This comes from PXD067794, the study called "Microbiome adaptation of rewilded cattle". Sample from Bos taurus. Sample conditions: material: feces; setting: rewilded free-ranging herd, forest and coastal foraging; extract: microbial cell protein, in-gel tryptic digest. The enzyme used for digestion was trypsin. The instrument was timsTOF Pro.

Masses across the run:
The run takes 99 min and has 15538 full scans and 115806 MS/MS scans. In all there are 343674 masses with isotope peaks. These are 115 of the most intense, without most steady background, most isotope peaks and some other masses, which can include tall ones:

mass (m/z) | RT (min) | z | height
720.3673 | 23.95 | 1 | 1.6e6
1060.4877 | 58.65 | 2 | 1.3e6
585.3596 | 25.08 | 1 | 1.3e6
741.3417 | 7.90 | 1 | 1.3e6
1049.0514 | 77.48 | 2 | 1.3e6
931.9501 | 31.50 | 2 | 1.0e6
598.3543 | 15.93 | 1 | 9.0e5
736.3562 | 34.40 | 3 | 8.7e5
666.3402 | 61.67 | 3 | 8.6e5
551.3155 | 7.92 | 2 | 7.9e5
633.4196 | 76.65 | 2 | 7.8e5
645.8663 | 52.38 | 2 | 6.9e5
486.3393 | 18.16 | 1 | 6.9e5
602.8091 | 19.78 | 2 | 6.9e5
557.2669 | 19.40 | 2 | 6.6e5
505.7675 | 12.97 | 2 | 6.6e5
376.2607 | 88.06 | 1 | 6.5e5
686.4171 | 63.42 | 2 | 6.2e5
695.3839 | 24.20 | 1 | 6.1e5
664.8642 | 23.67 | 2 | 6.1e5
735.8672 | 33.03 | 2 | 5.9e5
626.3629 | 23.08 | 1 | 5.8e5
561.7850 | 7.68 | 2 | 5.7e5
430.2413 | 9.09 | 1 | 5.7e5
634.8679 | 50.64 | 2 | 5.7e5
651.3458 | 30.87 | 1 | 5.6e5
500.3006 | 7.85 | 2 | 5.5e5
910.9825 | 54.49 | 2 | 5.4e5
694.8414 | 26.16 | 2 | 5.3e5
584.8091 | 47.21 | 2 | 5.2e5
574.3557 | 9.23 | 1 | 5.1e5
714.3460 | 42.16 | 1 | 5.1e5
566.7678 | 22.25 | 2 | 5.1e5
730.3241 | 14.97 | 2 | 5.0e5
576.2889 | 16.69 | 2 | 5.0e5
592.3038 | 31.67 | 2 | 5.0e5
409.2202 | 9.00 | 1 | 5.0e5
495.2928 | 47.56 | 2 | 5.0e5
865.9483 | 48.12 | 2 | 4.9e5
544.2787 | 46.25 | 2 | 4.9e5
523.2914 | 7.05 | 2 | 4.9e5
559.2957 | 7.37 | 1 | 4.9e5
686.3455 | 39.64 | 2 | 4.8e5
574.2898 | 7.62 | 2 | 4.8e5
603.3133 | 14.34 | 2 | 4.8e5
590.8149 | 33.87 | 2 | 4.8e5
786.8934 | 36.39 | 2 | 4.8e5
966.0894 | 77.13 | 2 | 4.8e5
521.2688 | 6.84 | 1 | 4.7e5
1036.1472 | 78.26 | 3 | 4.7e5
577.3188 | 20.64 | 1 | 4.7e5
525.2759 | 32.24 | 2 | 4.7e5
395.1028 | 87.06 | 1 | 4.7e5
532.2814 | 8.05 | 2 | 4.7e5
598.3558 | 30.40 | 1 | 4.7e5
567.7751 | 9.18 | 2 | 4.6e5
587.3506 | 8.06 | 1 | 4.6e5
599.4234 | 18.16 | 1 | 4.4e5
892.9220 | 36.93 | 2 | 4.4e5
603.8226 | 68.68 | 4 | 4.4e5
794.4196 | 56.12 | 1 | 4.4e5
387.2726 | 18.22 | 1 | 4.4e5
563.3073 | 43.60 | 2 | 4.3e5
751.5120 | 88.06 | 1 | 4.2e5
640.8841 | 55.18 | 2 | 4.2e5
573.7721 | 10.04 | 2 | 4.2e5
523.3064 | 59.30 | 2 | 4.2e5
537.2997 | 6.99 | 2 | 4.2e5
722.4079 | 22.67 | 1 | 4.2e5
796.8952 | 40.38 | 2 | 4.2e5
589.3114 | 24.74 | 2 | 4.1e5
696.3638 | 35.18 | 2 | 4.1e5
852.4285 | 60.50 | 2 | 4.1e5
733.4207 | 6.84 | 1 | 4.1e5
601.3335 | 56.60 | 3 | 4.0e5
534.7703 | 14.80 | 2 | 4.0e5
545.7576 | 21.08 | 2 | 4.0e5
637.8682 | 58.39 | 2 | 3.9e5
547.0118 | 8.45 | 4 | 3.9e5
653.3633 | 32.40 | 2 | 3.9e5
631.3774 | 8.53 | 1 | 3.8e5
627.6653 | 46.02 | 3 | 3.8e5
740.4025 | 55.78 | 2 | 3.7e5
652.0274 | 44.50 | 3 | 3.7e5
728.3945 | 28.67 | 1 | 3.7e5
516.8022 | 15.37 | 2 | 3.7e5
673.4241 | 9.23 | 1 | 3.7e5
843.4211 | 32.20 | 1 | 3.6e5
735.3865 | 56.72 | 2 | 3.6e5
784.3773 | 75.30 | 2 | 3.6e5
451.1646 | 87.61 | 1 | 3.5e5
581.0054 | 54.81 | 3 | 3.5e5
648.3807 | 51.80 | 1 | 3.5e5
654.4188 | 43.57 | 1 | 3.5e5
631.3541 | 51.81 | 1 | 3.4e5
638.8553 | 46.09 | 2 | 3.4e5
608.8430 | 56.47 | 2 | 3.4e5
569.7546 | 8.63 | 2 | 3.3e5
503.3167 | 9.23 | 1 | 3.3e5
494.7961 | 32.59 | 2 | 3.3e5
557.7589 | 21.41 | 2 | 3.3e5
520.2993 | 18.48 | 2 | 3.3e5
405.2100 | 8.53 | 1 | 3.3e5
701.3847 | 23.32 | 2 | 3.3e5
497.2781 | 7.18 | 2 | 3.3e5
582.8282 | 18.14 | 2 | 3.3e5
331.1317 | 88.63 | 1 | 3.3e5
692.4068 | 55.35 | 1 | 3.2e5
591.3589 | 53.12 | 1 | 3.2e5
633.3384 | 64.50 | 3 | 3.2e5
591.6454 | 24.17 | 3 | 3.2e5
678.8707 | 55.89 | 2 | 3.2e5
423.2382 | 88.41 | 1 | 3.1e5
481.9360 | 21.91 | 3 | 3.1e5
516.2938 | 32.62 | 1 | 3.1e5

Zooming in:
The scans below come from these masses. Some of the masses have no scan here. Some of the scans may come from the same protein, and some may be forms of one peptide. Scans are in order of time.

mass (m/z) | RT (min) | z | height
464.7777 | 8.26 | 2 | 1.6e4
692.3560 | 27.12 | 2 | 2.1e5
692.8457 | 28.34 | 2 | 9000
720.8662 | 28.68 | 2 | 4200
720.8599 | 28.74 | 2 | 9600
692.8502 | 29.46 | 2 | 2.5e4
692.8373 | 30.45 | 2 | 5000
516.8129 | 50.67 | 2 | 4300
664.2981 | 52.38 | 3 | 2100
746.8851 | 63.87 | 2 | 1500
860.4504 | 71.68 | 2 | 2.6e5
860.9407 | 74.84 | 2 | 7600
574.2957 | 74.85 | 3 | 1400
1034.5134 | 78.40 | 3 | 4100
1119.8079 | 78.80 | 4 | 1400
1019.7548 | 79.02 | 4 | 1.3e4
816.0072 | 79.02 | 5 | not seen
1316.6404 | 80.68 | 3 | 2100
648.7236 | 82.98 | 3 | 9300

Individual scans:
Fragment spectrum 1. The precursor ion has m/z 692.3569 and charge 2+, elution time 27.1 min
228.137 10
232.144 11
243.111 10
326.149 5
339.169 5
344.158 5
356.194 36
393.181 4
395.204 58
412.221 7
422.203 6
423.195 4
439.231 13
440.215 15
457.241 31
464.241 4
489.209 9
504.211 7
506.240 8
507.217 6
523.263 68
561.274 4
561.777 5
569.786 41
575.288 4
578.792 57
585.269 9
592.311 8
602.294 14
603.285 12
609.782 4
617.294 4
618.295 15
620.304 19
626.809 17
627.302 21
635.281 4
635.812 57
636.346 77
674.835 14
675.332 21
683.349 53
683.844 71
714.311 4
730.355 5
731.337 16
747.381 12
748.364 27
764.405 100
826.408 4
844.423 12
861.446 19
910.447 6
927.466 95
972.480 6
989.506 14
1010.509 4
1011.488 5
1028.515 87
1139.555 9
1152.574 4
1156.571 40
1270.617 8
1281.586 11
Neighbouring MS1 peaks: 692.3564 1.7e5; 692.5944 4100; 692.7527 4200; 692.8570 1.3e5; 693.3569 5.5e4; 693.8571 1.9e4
Leading candidate: INQTYQLQYGR [confident]
Source protein: Annexin A4 (ANXA4, P13214)
Peak assignments: 764.405 [y6], 927.466 [y7], 1028.515 [y8], 636.346 [y5], 683.844 [precursor-NH3^2], 523.263 [y4], 395.204 [y3], 578.792 [y9^2], 635.812 [y10^2], 683.349 [precursor-H2O^2], 569.786 [y9-H2O^2], 1156.571 [y9], 356.194 [b3], 457.241 [b4], 748.364 [b6], 627.302 [y10-NH3^2], 620.304 [b5], 861.446 [b7], 626.809 [y10-H2O^2], 731.337 [b6-NH3], 440.215 [b4-NH3], 602.294 [b5-H2O], 989.506 [b8], 439.231 [b4-H2O], 844.423 [b7-NH3], 603.285 [b5-NH3], 747.381 [y6-NH3], 232.144 [y2], 243.111 [internal-NQ], 228.137 [b2], 1139.555 [y9-NH3], 506.240 [y4-NH3], 1270.617 [y10], 592.311 [a5], 972.480 [b8-NH3], 507.217 [internal-NQTY], 910.447 [y7-NH3], 730.355 [b6-H2O], 344.158 [internal-NQT], 339.169 [b3-NH3], 1011.488 [y8-NH3], 393.181 [internal-QTY], 1152.574 [b9], 1010.509 [y8-H2O], 464.241 [y7^2]

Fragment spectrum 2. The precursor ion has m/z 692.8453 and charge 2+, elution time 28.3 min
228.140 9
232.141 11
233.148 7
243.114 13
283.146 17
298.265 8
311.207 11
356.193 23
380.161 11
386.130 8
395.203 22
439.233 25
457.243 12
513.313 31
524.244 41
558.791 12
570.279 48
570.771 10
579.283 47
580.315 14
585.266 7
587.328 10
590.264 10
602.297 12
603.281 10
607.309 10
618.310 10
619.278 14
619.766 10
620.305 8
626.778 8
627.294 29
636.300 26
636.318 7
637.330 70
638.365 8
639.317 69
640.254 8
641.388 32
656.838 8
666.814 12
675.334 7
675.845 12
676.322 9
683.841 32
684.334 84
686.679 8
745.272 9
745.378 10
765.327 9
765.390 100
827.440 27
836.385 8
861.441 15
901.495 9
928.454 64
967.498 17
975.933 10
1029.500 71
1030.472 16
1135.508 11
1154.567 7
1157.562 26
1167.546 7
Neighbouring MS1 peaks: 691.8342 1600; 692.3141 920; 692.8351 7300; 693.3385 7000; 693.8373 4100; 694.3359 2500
Compared with scan 1, the neutral mass is about 0.98 Da heavier. Recurring here: scan 1's b3, b4, b5, b7, y2 and y3. Shifted by that mass: that scan's y4 to 524.244, y5 to 637.330, y6 to 765.390, y7 to 928.454, y8 to 1029.500.
Leading candidate: INQTYQLQ[Deamidated]YGR [confident]
Source protein: Annexin A4 (ANXA4, P13214)
Peak assignments: 765.390 [y6], 684.334 [precursor-NH3^2], 1029.500 [y8], 637.330 [y5], 928.454 [y7], 570.279 [y9-H2O^2], 579.283 [y9^2], 524.244 [y4], 683.841 [precursor-H2O^2], 627.294 [y10-H2O^2], 636.300 [y10^2], 1157.562 [y9], 439.233 [b4-H2O], 356.193 [b3], 395.203 [y3], 861.441 [b7], 457.243 [b4], 602.297 [b5-H2O], 232.141 [y2], 570.771 [y9-NH3^2], 603.281 [b5-NH3], 620.305 [b5]

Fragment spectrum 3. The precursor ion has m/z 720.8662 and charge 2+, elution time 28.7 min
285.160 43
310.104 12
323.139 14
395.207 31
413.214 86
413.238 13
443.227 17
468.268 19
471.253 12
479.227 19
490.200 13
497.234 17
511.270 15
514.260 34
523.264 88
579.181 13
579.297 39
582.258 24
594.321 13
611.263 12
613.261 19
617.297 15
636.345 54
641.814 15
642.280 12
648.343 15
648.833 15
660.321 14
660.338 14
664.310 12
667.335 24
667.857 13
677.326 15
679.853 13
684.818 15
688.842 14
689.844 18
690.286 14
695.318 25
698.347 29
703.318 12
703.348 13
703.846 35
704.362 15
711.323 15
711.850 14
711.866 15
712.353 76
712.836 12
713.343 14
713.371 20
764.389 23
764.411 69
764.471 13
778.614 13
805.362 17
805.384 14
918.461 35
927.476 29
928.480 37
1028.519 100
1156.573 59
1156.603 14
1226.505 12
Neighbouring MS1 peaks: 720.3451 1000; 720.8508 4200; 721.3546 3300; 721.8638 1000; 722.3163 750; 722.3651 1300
Against scan 1, the neutral mass is about 57.02 Da heavier. The peaks in common include scan 1's y3, y4, y5, y6, y7, y8 and y9. Moved by the same mass: scan 1's b2 to 285.160, b3 to 413.214, b4 to 514.260, b5 to 677.326, b6 to 805.384.
Leading candidate: [Carbamidomethyl]-INQTYQLQYGR [leaning]
Source protein: Annexin A4 (ANXA4, P13214), if the peptide is right
Peak assignments: 1028.519 [y8], 523.264 [y4], 413.214 [b3], 712.353 [precursor-NH3^2], 764.411 [y6], 1156.573 [y9], 636.345 [y5], 285.160 [b2], 918.461 [b7], 514.260 [b4], 395.207 [y3], 927.476 [y7], 497.234 [b4-NH3], 677.326 [b5], 711.866 [precursor-H2O^2], 805.384 [b6]

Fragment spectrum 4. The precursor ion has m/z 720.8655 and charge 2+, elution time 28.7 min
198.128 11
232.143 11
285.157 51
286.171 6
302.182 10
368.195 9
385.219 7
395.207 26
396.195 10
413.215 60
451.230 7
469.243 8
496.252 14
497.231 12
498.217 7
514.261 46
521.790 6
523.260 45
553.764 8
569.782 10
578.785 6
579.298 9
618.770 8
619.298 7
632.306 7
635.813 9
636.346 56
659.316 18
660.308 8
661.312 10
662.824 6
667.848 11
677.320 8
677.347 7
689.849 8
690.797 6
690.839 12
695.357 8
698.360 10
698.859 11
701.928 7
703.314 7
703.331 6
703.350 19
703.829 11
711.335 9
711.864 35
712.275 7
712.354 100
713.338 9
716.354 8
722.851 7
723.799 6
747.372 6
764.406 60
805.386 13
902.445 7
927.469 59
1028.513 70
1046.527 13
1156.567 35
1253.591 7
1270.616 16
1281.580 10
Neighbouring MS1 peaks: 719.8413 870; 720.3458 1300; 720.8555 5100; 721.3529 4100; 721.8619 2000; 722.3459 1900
Compared with scan 1, the neutral mass is about 57.02 Da heavier. Shared peaks include scan 1's y5, y6, y7, y8, y9, y9^2, y10 and y10^2. Moved by the same mass: that scan's b2 to 285.157, b3 to 413.215, b4 to 514.261, b5 to 677.320, b6 to 805.386.
Leading candidate: [Carbamidomethyl]-INQTYQLQYGR [fairly confident]
Source protein: Annexin A4 (ANXA4, P13214)
Peak assignments: 712.354 [precursor-NH3^2], 1028.513 [y8], 764.406 [y6], 413.215 [b3], 927.469 [y7], 636.346 [y5], 285.157 [b2], 514.261 [b4], 523.260 [y4], 1156.567 [y9], 711.864 [precursor-H2O^2], 395.207 [y3], 659.316 [b5-H2O], 1270.616 [y10], 496.252 [b4-H2O], 805.386 [b6], 1046.527 [b8], 497.231 [b4-NH3], 232.143 [y2], 396.195 [b3-NH3], 569.782 [y9-H2O^2], 635.813 [y10^2], 677.320 [b5], 660.308 [b5-NH3], 385.219 [a3], 1253.591 [y10-NH3], 747.372 [y6-NH3], 578.785 [y9^2]

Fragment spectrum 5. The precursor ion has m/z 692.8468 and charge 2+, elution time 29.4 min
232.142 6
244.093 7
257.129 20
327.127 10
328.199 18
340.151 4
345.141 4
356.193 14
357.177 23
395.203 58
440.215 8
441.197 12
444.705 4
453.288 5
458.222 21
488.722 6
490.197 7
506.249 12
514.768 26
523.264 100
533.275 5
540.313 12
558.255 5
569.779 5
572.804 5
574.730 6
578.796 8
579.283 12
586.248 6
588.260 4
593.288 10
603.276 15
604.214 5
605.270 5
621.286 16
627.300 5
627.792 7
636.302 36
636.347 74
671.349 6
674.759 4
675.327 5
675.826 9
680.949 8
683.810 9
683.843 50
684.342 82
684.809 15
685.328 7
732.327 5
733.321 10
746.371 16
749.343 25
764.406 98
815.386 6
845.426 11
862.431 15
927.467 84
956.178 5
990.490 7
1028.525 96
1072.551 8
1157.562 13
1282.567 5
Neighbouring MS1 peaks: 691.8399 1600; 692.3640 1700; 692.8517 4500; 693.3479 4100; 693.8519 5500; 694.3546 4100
The same precursor as scan 2. A modification may sit on another residue here, which would move the fragments between the two sites. The peaks in common include scan 2's y2, y3, y9, y9^2 and y10^2.
Leading candidate: INQ[Deamidated]TYQLQYGR [fairly confident]; else IN[Deamidated]QTYQLQYGR [doubtful]
Same sequence; the site is what is uncertain.
Source protein: Annexin A4 (ANXA4, P13214)
Peak assignments (top candidate): 523.264 [y4], 764.406 [y6], 1028.525 [y8], 927.467 [y7], 684.342 [precursor-NH3^2], 636.347 [y5], 395.203 [y3], 683.843 [precursor-H2O^2], 636.302 [y10^2], 514.768 [y8^2], 749.343 [b6], 357.177 [b3], 458.222 [b4], 621.286 [b5], 603.276 [b5-H2O], 862.431 [b7], 1157.562 [y9], 506.249 [y8-NH3^2], 441.197 [b4-NH3], 579.283 [y9^2], 440.215 [b4-H2O], 990.490 [b8], 627.792 [y10-NH3^2], 244.093 [internal-NQ[Deamidated]], 232.142 [y2], 732.327 [b6-NH3], 627.300 [y10-H2O^2], 533.275 [internal-YQLQ], 340.151 [b3-NH3], 345.141 [internal-NQ[Deamidated]T]

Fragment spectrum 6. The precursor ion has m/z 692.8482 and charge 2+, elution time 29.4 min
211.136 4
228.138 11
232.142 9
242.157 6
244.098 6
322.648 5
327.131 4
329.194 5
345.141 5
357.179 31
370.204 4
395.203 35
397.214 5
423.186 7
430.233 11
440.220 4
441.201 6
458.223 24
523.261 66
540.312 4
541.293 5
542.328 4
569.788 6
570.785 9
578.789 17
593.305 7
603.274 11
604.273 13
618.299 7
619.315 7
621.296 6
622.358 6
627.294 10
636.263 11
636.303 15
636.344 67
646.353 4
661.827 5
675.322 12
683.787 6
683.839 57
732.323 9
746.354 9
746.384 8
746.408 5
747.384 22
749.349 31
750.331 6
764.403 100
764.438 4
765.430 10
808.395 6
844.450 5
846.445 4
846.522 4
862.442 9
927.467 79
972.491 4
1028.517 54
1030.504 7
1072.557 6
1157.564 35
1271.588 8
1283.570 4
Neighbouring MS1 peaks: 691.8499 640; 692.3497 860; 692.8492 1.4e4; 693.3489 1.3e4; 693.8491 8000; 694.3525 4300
The same precursor as scan 5 and at about the same time. Recurring here: that scan's y3, y4, y5, y6, y7, y8, y9 and y10^2.
Leading candidate: INQ[Deamidated]TYQLQYGR [tentative]; else IN[Deamidated]QTYQLQYGR [tentative]
Same sequence; the site is what is uncertain.
Source protein: Annexin A4 (ANXA4, P13214)
Peak assignments (top candidate): 764.403 [y6], 927.467 [y7], 636.344 [y5], 523.261 [y4], 683.839 [precursor-H2O^2], 1028.517 [y8], 395.203 [y3], 1157.564 [y9], 749.349 [b6], 357.179 [b3], 458.223 [b4], 747.384 [y6-NH3], 636.303 [y10^2], 228.138 [b2], 603.274 [b5-H2O], 627.294 [y10-H2O^2], 732.323 [b6-NH3], 232.142 [y2], 862.442 [b7], 1271.588 [y10], 619.315 [y5-NH3], 441.201 [b4-NH3], 621.296 [b5], 345.141 [internal-NQ[Deamidated]T], 440.220 [b4-H2O], 972.491 [b8-H2O], 327.131 [internal-NQ[Deamidated]T-H2O]

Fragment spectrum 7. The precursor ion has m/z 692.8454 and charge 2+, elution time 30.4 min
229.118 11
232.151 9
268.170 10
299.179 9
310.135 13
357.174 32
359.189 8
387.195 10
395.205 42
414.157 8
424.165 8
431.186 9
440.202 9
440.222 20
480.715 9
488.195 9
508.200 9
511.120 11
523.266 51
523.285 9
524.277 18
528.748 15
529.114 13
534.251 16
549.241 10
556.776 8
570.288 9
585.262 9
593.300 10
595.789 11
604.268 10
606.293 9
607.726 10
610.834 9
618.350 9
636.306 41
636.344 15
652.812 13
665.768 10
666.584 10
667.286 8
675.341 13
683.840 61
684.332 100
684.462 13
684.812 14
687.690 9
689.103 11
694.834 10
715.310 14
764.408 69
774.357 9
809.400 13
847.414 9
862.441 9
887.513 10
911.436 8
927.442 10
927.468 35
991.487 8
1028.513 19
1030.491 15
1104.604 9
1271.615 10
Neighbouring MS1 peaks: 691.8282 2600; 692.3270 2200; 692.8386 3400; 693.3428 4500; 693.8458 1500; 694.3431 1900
The same precursor as scan 5. A modification may sit on another residue here, which would move the fragments between the two sites. The peaks in common include that scan's b7, y3, y4, y5, y6, y7, y8 and y10^2.
Leading candidate: IN[Deamidated]QTYQLQYGR [fairly confident]; else INQ[Deamidated]TYQLQYGR [doubtful]
Same sequence; the site is what is uncertain.
Source protein: Annexin A4 (ANXA4, P13214)
Peak assignments (top candidate): 684.332 [precursor-NH3^2], 764.408 [y6], 683.840 [precursor-H2O^2], 523.266 [y4], 395.205 [y3], 636.306 [y10^2], 927.468 [y7], 357.174 [b3], 440.222 [b4-H2O], 1028.513 [y8], 636.344 [y5], 229.118 [b2], 1271.615 [y10], 604.268 [b5-NH3], 570.288 [y9-NH3^2], 862.441 [b7]

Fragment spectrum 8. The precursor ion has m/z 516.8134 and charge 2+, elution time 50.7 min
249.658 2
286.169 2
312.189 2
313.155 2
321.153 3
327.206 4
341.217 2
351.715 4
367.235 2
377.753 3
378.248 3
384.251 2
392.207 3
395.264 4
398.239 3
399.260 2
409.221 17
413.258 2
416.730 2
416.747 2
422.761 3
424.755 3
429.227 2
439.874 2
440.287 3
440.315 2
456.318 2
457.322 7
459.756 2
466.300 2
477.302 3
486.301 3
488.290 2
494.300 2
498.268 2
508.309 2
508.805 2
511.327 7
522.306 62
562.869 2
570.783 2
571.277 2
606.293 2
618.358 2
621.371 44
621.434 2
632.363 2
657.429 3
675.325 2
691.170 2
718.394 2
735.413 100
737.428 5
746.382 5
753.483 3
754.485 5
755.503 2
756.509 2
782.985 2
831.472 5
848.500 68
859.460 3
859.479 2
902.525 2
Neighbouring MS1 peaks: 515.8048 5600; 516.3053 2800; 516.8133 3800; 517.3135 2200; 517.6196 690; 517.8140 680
Leading candidate: AIINVLAYR [confident]
Source protein: Annexin A4 (ANXA4, P13214)
Peak assignments: 735.413 [y6], 848.500 [y7], 522.306 [y4], 621.371 [y5], 409.221 [y3], 511.327 [b5], 831.472 [y7-NH3], 327.206 [internal-INV], 398.239 [internal-NVLA], 321.153 [y2-NH3], 440.287 [internal-IINV], 424.755 [y7^2], 494.300 [b5-NH3], 341.217 [internal-IIN], 508.309 [precursor-NH3^2], 718.394 [y6-NH3]

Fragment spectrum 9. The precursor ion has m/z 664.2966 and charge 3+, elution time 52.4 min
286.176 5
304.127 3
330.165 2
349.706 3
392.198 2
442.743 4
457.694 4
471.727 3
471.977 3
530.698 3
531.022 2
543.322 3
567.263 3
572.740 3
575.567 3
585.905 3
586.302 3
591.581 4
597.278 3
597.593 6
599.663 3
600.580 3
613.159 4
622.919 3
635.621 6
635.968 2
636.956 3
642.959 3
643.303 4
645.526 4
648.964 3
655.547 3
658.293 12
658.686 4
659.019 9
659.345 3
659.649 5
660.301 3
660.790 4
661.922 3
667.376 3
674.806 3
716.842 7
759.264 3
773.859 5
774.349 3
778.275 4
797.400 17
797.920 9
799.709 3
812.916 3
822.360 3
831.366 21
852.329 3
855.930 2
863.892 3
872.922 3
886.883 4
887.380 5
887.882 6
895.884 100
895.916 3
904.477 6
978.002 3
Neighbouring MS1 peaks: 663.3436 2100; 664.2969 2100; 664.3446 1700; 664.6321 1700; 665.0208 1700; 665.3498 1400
Leading candidate: unidentified

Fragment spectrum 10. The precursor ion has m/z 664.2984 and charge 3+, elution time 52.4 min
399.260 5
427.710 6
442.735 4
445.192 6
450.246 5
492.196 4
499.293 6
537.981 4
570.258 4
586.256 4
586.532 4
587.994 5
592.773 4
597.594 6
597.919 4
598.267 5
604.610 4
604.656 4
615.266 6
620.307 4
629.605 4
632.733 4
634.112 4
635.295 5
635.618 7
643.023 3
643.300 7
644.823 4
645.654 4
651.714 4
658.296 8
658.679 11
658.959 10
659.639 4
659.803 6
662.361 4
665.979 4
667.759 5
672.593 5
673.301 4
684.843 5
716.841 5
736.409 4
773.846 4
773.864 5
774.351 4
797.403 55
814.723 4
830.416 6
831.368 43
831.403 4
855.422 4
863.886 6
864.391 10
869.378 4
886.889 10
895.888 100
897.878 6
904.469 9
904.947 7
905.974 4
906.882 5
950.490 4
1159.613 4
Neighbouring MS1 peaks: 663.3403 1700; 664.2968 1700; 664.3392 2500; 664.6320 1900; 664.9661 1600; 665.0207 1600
Leading candidate: none found

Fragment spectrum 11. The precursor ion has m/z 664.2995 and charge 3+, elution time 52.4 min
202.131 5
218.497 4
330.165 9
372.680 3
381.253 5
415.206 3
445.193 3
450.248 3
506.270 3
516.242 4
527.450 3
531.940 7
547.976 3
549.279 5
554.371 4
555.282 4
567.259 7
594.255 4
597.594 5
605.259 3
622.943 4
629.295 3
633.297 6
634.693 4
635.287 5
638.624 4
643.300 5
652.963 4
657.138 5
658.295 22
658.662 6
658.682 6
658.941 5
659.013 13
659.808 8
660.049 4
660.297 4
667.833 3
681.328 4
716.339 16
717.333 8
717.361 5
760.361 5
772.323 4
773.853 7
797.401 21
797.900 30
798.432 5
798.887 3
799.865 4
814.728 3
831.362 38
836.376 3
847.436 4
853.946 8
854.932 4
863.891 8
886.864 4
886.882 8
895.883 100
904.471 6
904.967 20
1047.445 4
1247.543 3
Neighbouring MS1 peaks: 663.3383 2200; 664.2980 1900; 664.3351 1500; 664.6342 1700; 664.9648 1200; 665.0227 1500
Leading candidate: SLEDDIRSDTS[Formyl]FM[Oxidation]FQR [doubtful]; else SLEDDIRS[Formyl]DTSFM[Oxidation]FQR [doubtful]; else SLEDDIRSDT[Formyl]SFM[Oxidation]FQR [doubtful]
Same sequence; the site is what is uncertain.
Source protein: Annexin A4 (ANXA4, P13214)
Peak assignments (top candidate): 895.883 [y14^2], 831.362 [y13^2], 658.295 [precursor-H2O^3], 716.339 [y11^2], 330.165 [b3], 863.891 [y14-CH4SO^2], 659.808 [y10^2], 886.882 [y14-H2O^2], 773.853 [y12^2], 635.287 [y15^3], 597.594 [y14^3], 516.242 [b9^2], 1247.543 [b11], 372.680 [y5^2], 450.248 [y3], 415.206 [b7^2], 445.193 [b4]

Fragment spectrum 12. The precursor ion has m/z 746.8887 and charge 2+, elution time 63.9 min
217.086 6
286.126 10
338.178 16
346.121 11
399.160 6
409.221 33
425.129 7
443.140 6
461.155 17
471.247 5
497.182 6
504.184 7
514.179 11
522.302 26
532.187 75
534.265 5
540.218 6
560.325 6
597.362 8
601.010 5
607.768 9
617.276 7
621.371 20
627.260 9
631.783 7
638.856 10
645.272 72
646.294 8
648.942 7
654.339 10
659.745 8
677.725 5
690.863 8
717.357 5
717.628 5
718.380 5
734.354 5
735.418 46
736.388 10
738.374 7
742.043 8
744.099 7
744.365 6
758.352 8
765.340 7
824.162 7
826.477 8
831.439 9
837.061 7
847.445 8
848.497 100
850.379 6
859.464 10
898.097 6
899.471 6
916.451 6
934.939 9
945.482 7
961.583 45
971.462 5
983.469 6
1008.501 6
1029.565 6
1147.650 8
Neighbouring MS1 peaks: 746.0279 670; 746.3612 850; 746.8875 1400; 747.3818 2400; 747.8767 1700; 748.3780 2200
Compared with scan 8, the neutral mass is about 460.15 Da heavier. Recurring here: scan 8's y3, y4, y5, y6 and y7. Shifted by that mass: that scan's b5 to 971.462 (b9 here).
Leading candidate: TDEDAIINVLAYR [confident]
Source protein: Annexin A4 (ANXA4, P13214)
Peak assignments: 848.497 [y7], 532.187 [b5], 645.272 [b6], 735.418 [y6], 961.583 [y8], 409.221 [y3], 522.302 [y4], 621.371 [y5], 461.155 [b4], 338.178 [y2], 346.121 [b3], 514.179 [b5-H2O], 638.856 [y11^2], 627.260 [b6-H2O], 758.352 [b7], 1147.650 [y10], 617.276 [a6], 738.374 [precursor-NH3^2], 443.140 [b4-H2O], 971.462 [b9], 718.380 [y6-NH3]

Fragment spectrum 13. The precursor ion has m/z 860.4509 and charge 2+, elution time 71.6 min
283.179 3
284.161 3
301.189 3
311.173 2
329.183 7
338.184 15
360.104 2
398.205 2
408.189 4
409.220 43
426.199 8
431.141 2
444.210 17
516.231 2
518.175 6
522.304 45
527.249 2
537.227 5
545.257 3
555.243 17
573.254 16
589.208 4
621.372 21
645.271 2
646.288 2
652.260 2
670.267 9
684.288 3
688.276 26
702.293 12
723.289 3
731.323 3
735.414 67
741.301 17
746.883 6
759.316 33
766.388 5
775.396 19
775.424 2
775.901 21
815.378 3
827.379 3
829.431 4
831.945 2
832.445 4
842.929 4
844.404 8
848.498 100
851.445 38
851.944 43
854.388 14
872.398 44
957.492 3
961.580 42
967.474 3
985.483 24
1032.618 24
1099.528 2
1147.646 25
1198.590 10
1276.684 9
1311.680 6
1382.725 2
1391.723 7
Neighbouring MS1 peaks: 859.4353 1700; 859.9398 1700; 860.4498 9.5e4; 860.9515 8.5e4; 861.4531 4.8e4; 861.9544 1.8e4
Relative to scan 12, the neutral mass is about 227.12 Da heavier. Shared peaks include that scan's y2, y3, y4, y5, y6, y7, y8 and y10. Moved by the same mass: scan 12's b3 to 573.254 (b6 here), b4 to 688.276 (b7 here), b5 to 759.316 (b8 here), b6 to 872.398 (b9 here), b7 to 985.483 (b10 here).
Leading candidate: GLGTDEDAIINVLAYR [confident]
Source protein: Annexin A4 (ANXA4, P13214)
Peak assignments: 848.498 [y7], 735.414 [y6], 522.304 [y4], 872.398 [b9], 409.220 [y3], 851.944 [precursor-NH3^2], 961.580 [y8], 851.445 [precursor-H2O^2], 759.316 [b8], 688.276 [b7], 1147.646 [y10], 985.483 [b10], 1032.618 [y9], 775.901 [y14^2 13C], 621.372 [y5], 775.396 [y14^2], 444.210 [b5], 555.243 [b6-H2O], 741.301 [b8-H2O], 573.254 [b6], 338.184 [y2], 854.388 [b9-H2O], 1198.590 [b12], 1276.684 [y11], 670.267 [b7-H2O], 844.404 [a9], 426.199 [b5-H2O], 1391.723 [y12], 329.183 [b4], 1311.680 [b13], 746.883 [y13^2], 766.388 [y14-H2O^2], 832.445 [y15^2 13C], 957.492 [a10], 731.323 [a8], 967.474 [b10-H2O], 545.257 [a6], 301.189 [a4], 831.945 [y15^2], 1382.725 [b14], 360.104 [internal-DED], 311.173 [b4-H2O], 1099.528 [b11], 431.141 [internal-DEDA]

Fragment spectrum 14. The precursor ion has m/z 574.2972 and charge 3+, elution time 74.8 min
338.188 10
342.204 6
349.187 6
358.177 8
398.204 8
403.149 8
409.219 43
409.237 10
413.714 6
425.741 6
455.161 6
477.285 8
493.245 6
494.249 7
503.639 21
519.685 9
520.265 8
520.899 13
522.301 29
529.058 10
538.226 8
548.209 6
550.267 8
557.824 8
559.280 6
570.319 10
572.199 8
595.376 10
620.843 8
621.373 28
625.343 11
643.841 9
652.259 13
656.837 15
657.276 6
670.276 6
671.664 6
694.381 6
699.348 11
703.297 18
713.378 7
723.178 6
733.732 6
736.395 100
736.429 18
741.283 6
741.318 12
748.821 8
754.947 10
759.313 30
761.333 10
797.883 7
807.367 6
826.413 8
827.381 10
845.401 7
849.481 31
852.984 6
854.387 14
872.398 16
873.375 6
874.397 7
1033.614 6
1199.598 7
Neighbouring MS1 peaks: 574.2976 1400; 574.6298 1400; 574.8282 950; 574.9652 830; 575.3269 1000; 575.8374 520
Relative to scan 13, this peptide measures about 0.98 Da heavier. The peaks in common include that scan's b8, b9, y2, y3, y4 and y5. Moved by the same mass: that scan's b12 to 1199.598, y6 to 736.395, y7 to 849.481, y9 to 1033.614.
Leading candidate: GLGTDEDAIIN[Deamidated]VLAYR [confident]
Source protein: Annexin A4 (ANXA4, P13214)
Peak assignments: 736.395 [y6], 409.219 [y3], 849.481 [y7], 759.313 [b8], 522.301 [y4], 621.373 [y5], 872.398 [b9], 854.387 [b9-H2O], 741.318 [b8-H2O], 338.188 [y2], 403.149 [internal-GTDE], 1199.598 [b12], 670.276 [b7-H2O], 342.204 [internal-IIN[Deamidated]], 1033.614 [y9]

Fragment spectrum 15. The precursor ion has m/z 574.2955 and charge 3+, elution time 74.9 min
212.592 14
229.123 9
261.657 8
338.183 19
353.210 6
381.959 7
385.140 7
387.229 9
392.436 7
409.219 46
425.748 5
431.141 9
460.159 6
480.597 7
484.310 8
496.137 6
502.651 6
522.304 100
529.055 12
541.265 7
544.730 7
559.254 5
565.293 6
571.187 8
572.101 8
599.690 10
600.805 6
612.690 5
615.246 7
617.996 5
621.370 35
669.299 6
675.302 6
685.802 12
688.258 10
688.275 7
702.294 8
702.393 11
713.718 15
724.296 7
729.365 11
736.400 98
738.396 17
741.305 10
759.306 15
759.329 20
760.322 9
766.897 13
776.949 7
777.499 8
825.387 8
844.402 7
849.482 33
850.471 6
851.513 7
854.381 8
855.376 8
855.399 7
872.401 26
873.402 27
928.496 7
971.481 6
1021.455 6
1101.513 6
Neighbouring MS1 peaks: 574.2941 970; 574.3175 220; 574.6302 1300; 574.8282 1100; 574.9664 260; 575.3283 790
The same precursor as scan 14 and at about the same time. Recurring here: that scan's b8, b9, y2, y3, y4, y5, y6 and y7.
Leading candidate: GLGTDEDAIIN[Deamidated]VLAYR [confident]
Source protein: Annexin A4 (ANXA4, P13214)
Peak assignments: 522.304 [y4], 736.400 [y6], 409.219 [y3], 621.370 [y5], 849.482 [y7], 873.402 [b9 13C], 872.401 [b9], 338.183 [y2], 759.306 [b8], 741.305 [b8-H2O], 431.141 [internal-DEDA], 261.657 [y4^2], 854.381 [b9-H2O], 844.402 [a9], 688.275 [b7]

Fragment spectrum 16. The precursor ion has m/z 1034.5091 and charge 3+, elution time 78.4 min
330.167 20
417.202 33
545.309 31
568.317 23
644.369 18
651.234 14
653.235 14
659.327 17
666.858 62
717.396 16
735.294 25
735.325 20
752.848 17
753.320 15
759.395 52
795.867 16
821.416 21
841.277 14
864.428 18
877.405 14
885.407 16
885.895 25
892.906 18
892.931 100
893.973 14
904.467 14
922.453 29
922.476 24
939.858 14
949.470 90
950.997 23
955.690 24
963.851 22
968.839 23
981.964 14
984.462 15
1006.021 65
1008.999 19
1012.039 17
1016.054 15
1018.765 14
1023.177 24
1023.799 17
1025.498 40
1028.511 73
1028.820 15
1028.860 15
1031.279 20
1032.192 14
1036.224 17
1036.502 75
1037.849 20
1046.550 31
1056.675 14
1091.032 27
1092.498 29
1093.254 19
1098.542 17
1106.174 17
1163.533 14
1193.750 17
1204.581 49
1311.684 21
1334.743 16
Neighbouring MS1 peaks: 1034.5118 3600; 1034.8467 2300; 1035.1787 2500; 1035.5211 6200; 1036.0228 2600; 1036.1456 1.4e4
Leading candidate: SELSGNFEQVILGM[Oxidation]M[Oxidation]TPTVLYDVQELR [confident]
Source protein: Annexin A4 (ANXA4, P13214)
Peak assignments: 892.931 [y15^2], 949.470 [y16^2], 1028.511 [precursor-H2O^3], 1006.021 [y17^2], 666.858 [y11^2], 759.395 [y6], 1204.581 [b11], 417.202 [b4], 545.309 [y4], 1046.550 [y18-H2O^2], 922.453 [y7], 330.167 [b3], 735.325 [b7], 644.369 [y5], 864.428 [y14^2], 717.396 [y12^2], 1028.820 [precursor-NH3^3], 904.467 [y7-H2O]

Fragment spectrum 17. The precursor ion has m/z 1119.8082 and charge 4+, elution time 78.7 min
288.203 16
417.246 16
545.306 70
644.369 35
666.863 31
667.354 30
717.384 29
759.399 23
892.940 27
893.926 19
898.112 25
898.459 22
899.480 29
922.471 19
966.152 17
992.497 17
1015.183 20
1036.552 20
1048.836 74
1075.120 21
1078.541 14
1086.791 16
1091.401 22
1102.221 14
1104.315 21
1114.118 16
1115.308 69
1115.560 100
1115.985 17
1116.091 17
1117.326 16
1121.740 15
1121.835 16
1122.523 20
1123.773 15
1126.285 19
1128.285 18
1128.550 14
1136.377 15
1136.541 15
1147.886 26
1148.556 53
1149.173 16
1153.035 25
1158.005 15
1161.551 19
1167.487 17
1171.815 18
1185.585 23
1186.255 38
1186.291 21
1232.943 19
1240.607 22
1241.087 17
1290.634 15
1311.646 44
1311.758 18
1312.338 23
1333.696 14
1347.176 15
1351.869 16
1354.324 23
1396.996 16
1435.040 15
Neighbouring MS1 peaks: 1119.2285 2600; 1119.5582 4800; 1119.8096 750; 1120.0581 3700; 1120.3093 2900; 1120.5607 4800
Leading candidate: no confident match

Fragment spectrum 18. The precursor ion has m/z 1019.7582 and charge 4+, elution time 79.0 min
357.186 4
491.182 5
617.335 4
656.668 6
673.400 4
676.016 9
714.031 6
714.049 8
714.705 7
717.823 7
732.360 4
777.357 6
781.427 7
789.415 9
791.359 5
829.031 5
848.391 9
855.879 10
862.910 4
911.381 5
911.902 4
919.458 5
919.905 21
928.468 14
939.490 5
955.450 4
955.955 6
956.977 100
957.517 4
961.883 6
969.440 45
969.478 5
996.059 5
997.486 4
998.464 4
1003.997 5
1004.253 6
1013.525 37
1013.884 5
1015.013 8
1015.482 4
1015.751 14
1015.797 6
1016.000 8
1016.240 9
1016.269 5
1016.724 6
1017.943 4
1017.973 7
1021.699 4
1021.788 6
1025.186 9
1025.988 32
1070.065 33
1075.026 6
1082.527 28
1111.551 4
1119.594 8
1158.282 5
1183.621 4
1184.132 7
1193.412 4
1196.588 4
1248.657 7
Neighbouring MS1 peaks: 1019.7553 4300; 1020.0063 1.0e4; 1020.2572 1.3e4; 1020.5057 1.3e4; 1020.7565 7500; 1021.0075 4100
Leading candidate: DLM[Oxidation]DDLKSELSGNFEQVILGMM[Dioxidation]TPTVLYDVQELRK [doubtful]; else DLM[Oxidation]DDLKSELSGNFEQVILGM[Dioxidation]MTPTVLYDVQELRK [doubtful]
Same sequence; the site is what is uncertain.
Source protein: Annexin A4 (ANXA4, P13214), if the peptide is right
Peak assignments (top candidate): 956.977 [y16^2], 969.440 [b17^2], 1013.525 [y17^2], 1070.065 [y18^2], 1025.988 [b18^2], 1082.527 [b19^2], 919.905 [b16^2], 928.468 [y15^2], 855.879 [b15^2], 789.415 [y20^3], 676.016 [y17^3], 1119.594 [y19^2], 781.427 [y13^2], 1184.132 [y20^2 13C], 717.823 [b13^2], 491.182 [b4], 919.458 [y23^3], 791.359 [b14^2], 911.381 [b16-NH3^2], 1015.482 [precursor-NH3^4], 1183.621 [y20^2], 673.400 [y5]

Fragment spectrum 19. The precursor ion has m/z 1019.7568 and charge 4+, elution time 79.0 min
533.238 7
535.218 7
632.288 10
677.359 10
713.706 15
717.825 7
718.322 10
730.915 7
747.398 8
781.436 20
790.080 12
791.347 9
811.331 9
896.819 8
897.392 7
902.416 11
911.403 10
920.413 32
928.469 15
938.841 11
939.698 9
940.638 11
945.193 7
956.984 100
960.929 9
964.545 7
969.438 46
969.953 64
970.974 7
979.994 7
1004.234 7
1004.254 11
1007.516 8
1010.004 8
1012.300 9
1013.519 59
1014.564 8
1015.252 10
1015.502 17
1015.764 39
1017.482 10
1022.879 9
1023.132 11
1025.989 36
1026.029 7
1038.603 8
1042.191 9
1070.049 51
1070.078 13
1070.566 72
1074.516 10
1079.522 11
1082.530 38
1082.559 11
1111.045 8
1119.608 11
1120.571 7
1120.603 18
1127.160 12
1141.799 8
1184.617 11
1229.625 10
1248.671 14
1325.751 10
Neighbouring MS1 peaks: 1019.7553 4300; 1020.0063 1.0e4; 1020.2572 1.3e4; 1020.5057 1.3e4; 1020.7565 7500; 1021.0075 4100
Leading candidate: DLM[Oxidation]DDLKSELSGNFEQVILGMM[Dioxidation]TPTVLYDVQELRK [doubtful]; else DLM[Oxidation]DDLKSELSGNFEQVILGM[Dioxidation]MTPTVLYDVQELRK [doubtful]
Same sequence; the site is what is uncertain.
Source protein: Annexin A4 (ANXA4, P13214), if the peptide is right
Peak assignments (top candidate): 956.984 [y16^2], 1013.519 [y17^2], 1070.049 [y18^2], 969.438 [b17^2], 1082.530 [b19^2], 1025.989 [b18^2], 781.436 [y13^2], 1015.502 [precursor-NH3^4], 928.469 [y15^2], 713.706 [y18^3], 1119.608 [y19^2], 1017.482 [b18-NH3^2], 1015.252 [precursor-H2O^4], 718.322 [b13^2 13C], 632.288 [b11^2], 911.403 [b16-NH3^2], 791.347 [b14^2], 960.929 [b17-NH3^2], 1111.045 [b20^2], 717.825 [b13^2], 730.915 [y12^2]

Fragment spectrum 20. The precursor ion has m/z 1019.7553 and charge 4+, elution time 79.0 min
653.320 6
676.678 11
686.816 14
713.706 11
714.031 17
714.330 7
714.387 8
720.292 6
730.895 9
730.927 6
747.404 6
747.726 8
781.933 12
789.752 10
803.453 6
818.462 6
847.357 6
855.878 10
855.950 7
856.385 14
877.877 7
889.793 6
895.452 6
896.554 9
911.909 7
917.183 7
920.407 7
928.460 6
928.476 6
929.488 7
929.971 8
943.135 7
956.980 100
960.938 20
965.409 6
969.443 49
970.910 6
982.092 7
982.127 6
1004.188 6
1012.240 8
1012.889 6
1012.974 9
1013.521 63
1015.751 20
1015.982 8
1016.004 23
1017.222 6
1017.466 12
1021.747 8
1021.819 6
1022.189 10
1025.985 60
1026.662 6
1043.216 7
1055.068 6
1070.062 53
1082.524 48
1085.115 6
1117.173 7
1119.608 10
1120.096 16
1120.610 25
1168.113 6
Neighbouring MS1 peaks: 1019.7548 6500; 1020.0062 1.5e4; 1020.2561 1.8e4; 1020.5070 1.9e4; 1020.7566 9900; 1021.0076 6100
Leading candidate: DLM[Oxidation]DDLKSELSGNFEQVILGMM[Dioxidation]TPTVLYDVQELRK [doubtful]; else DLM[Oxidation]DDLKSELSGNFEQVILGM[Dioxidation]MTPTVLYDVQELRK [doubtful]
Same sequence; the site is what is uncertain.
Source protein: Annexin A4 (ANXA4, P13214), if the peptide is right
Peak assignments (top candidate): 956.980 [y16^2], 1013.521 [y17^2], 1025.985 [b18^2], 1070.062 [y18^2], 969.443 [b17^2], 1082.524 [b19^2], 960.938 [b17-NH3^2], 856.385 [b15^2 13C], 1017.466 [b18-NH3^2], 713.706 [y18^3], 855.878 [b15^2], 1119.608 [y19^2], 847.357 [b15-NH3^2], 928.476 [y15^2]

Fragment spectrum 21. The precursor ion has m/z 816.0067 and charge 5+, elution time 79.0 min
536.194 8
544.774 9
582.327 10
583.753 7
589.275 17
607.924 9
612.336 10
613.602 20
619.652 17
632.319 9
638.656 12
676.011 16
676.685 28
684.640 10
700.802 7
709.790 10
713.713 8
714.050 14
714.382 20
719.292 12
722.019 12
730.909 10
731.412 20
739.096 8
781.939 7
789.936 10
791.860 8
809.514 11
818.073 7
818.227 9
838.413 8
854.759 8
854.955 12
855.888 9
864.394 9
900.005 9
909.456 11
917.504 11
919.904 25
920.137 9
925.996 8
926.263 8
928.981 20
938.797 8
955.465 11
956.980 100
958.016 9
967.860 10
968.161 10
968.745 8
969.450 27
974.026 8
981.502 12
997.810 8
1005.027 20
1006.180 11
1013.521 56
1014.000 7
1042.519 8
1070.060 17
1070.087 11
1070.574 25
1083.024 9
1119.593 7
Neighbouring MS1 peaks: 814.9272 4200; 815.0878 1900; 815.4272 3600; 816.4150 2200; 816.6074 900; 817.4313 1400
Leading candidate: DLM[Oxidation]DDLKSELSGNFEQVILGMM[Dioxidation]TPTVLYDVQELRK [doubtful]; else DLM[Oxidation]DDLKSELSGNFEQVILGM[Dioxidation]MTPTVLYDVQELRK [doubtful]
Same sequence; the site is what is uncertain.
Source protein: Annexin A4 (ANXA4, P13214), if the peptide is right
Peak assignments (top candidate): 956.980 [y16^2], 1013.521 [y17^2], 969.450 [b17^2], 919.904 [b16^2], 714.382 [y18^3 13C2], 1005.027 [y17-NH3^2], 1070.060 [y18^2], 676.011 [y17^3], 714.050 [y18^3 13C], 719.292 [b6], 730.909 [y12^2], 582.327 [y9^2], 855.888 [b15^2], 713.713 [y18^3], 1119.593 [y19^2]

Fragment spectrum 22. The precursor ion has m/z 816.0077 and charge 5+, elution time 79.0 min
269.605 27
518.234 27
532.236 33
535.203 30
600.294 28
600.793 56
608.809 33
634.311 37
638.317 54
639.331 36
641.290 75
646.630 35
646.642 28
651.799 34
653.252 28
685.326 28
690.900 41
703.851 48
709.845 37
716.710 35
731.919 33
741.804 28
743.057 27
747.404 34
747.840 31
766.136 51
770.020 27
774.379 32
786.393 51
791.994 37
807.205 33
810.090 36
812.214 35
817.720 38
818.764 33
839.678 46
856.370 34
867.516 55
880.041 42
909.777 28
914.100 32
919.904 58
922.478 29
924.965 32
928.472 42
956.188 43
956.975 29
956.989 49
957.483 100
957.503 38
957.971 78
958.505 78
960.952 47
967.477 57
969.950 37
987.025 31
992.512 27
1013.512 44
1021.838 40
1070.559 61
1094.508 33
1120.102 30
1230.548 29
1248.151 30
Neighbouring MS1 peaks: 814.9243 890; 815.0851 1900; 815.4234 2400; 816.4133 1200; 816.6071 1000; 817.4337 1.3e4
Leading candidate: no peptide assigned

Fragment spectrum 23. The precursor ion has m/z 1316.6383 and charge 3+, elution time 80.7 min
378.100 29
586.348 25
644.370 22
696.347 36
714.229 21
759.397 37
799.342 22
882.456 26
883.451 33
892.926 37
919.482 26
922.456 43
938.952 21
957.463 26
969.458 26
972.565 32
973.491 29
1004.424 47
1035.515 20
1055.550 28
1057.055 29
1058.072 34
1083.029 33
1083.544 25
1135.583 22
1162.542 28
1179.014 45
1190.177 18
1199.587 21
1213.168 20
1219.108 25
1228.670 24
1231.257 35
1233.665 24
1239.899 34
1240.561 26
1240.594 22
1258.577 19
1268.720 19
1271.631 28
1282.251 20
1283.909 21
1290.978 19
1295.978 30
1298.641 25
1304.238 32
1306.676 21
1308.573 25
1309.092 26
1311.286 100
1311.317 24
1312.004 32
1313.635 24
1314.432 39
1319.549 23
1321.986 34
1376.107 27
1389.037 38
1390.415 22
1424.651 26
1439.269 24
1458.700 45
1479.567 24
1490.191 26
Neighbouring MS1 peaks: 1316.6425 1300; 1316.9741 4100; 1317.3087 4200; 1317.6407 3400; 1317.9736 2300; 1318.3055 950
Leading candidate: DLMDDLKSELSGNFEQVILGM[Dioxidation]M[Oxidation]TPTVLYDVQELR [doubtful]; else DLM[Oxidation]DDLKSELSGNFEQVILGM[Dioxidation]MTPTVLYDVQELR [doubtful]; else DLM[Oxidation]DDLKSELSGNFEQVILGMM[Dioxidation]TPTVLYDVQELR [doubtful]
Same sequence; the site is what is uncertain.
Source protein: Annexin A4 (ANXA4, P13214), if the peptide is right
Peak assignments (top candidate): 922.456 [y7], 759.397 [y6], 957.463 [y16^2], 1308.573 [b23^2], 1313.635 [y22-H2O^2], 1240.594 [y32^3], 644.370 [y5]

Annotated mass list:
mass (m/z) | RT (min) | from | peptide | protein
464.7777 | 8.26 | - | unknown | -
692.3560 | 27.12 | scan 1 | INQTYQLQYGR | ANXA4
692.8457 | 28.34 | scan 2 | INQTYQLQ[Deamidated]YGR | ANXA4
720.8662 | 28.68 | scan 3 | [Carbamidomethyl]-INQTYQLQYGR (uncertain) | ANXA4, if the peptide is right
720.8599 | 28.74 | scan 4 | [Carbamidomethyl]-INQTYQLQYGR | ANXA4
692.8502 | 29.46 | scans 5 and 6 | INQ[Deamidated]TYQLQYGR (site uncertain) | ANXA4
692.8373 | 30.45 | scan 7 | IN[Deamidated]QTYQLQYGR (site uncertain) | ANXA4
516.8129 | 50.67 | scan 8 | AIINVLAYR | ANXA4
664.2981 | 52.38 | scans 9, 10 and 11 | SLEDDIRSDTS[Formyl]FM[Oxidation]FQR (site uncertain) | ANXA4
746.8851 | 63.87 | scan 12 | TDEDAIINVLAYR | ANXA4
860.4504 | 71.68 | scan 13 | GLGTDEDAIINVLAYR | ANXA4
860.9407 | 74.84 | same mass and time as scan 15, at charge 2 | GLGTDEDAIIN[Deamidated]VLAYR | ANXA4
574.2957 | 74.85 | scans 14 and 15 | GLGTDEDAIIN[Deamidated]VLAYR | ANXA4
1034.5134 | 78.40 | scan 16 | SELSGNFEQVILGM[Oxidation]M[Oxidation]TPTVLYDVQELR | ANXA4
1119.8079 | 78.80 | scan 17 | unknown | -
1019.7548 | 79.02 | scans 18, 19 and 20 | DLM[Oxidation]DDLKSELSGNFEQVILGMM[Dioxidation]TPTVLYDVQELRK (only a guess) | ANXA4, if the peptide is right
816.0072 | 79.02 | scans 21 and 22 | DLM[Oxidation]DDLKSELSGNFEQVILGMM[Dioxidation]TPTVLYDVQELRK (only a guess) | ANXA4, if the peptide is right
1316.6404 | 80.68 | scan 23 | DLMDDLKSELSGNFEQVILGM[Dioxidation]M[Oxidation]TPTVLYDVQELR (only a guess) | ANXA4, if the peptide is right
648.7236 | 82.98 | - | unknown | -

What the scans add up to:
- Scans 1, 2, 4, 5, 6, 7, 8, 11, 12, 13, 14, 15 and 16: 6 peptides of Annexin A4 (ANXA4, P13214). These scans cover residues 29-44, 70-96 and 124-150 of its 319 residues. Scans 3, 18, 19, 20, 21 and 23 may belong here too.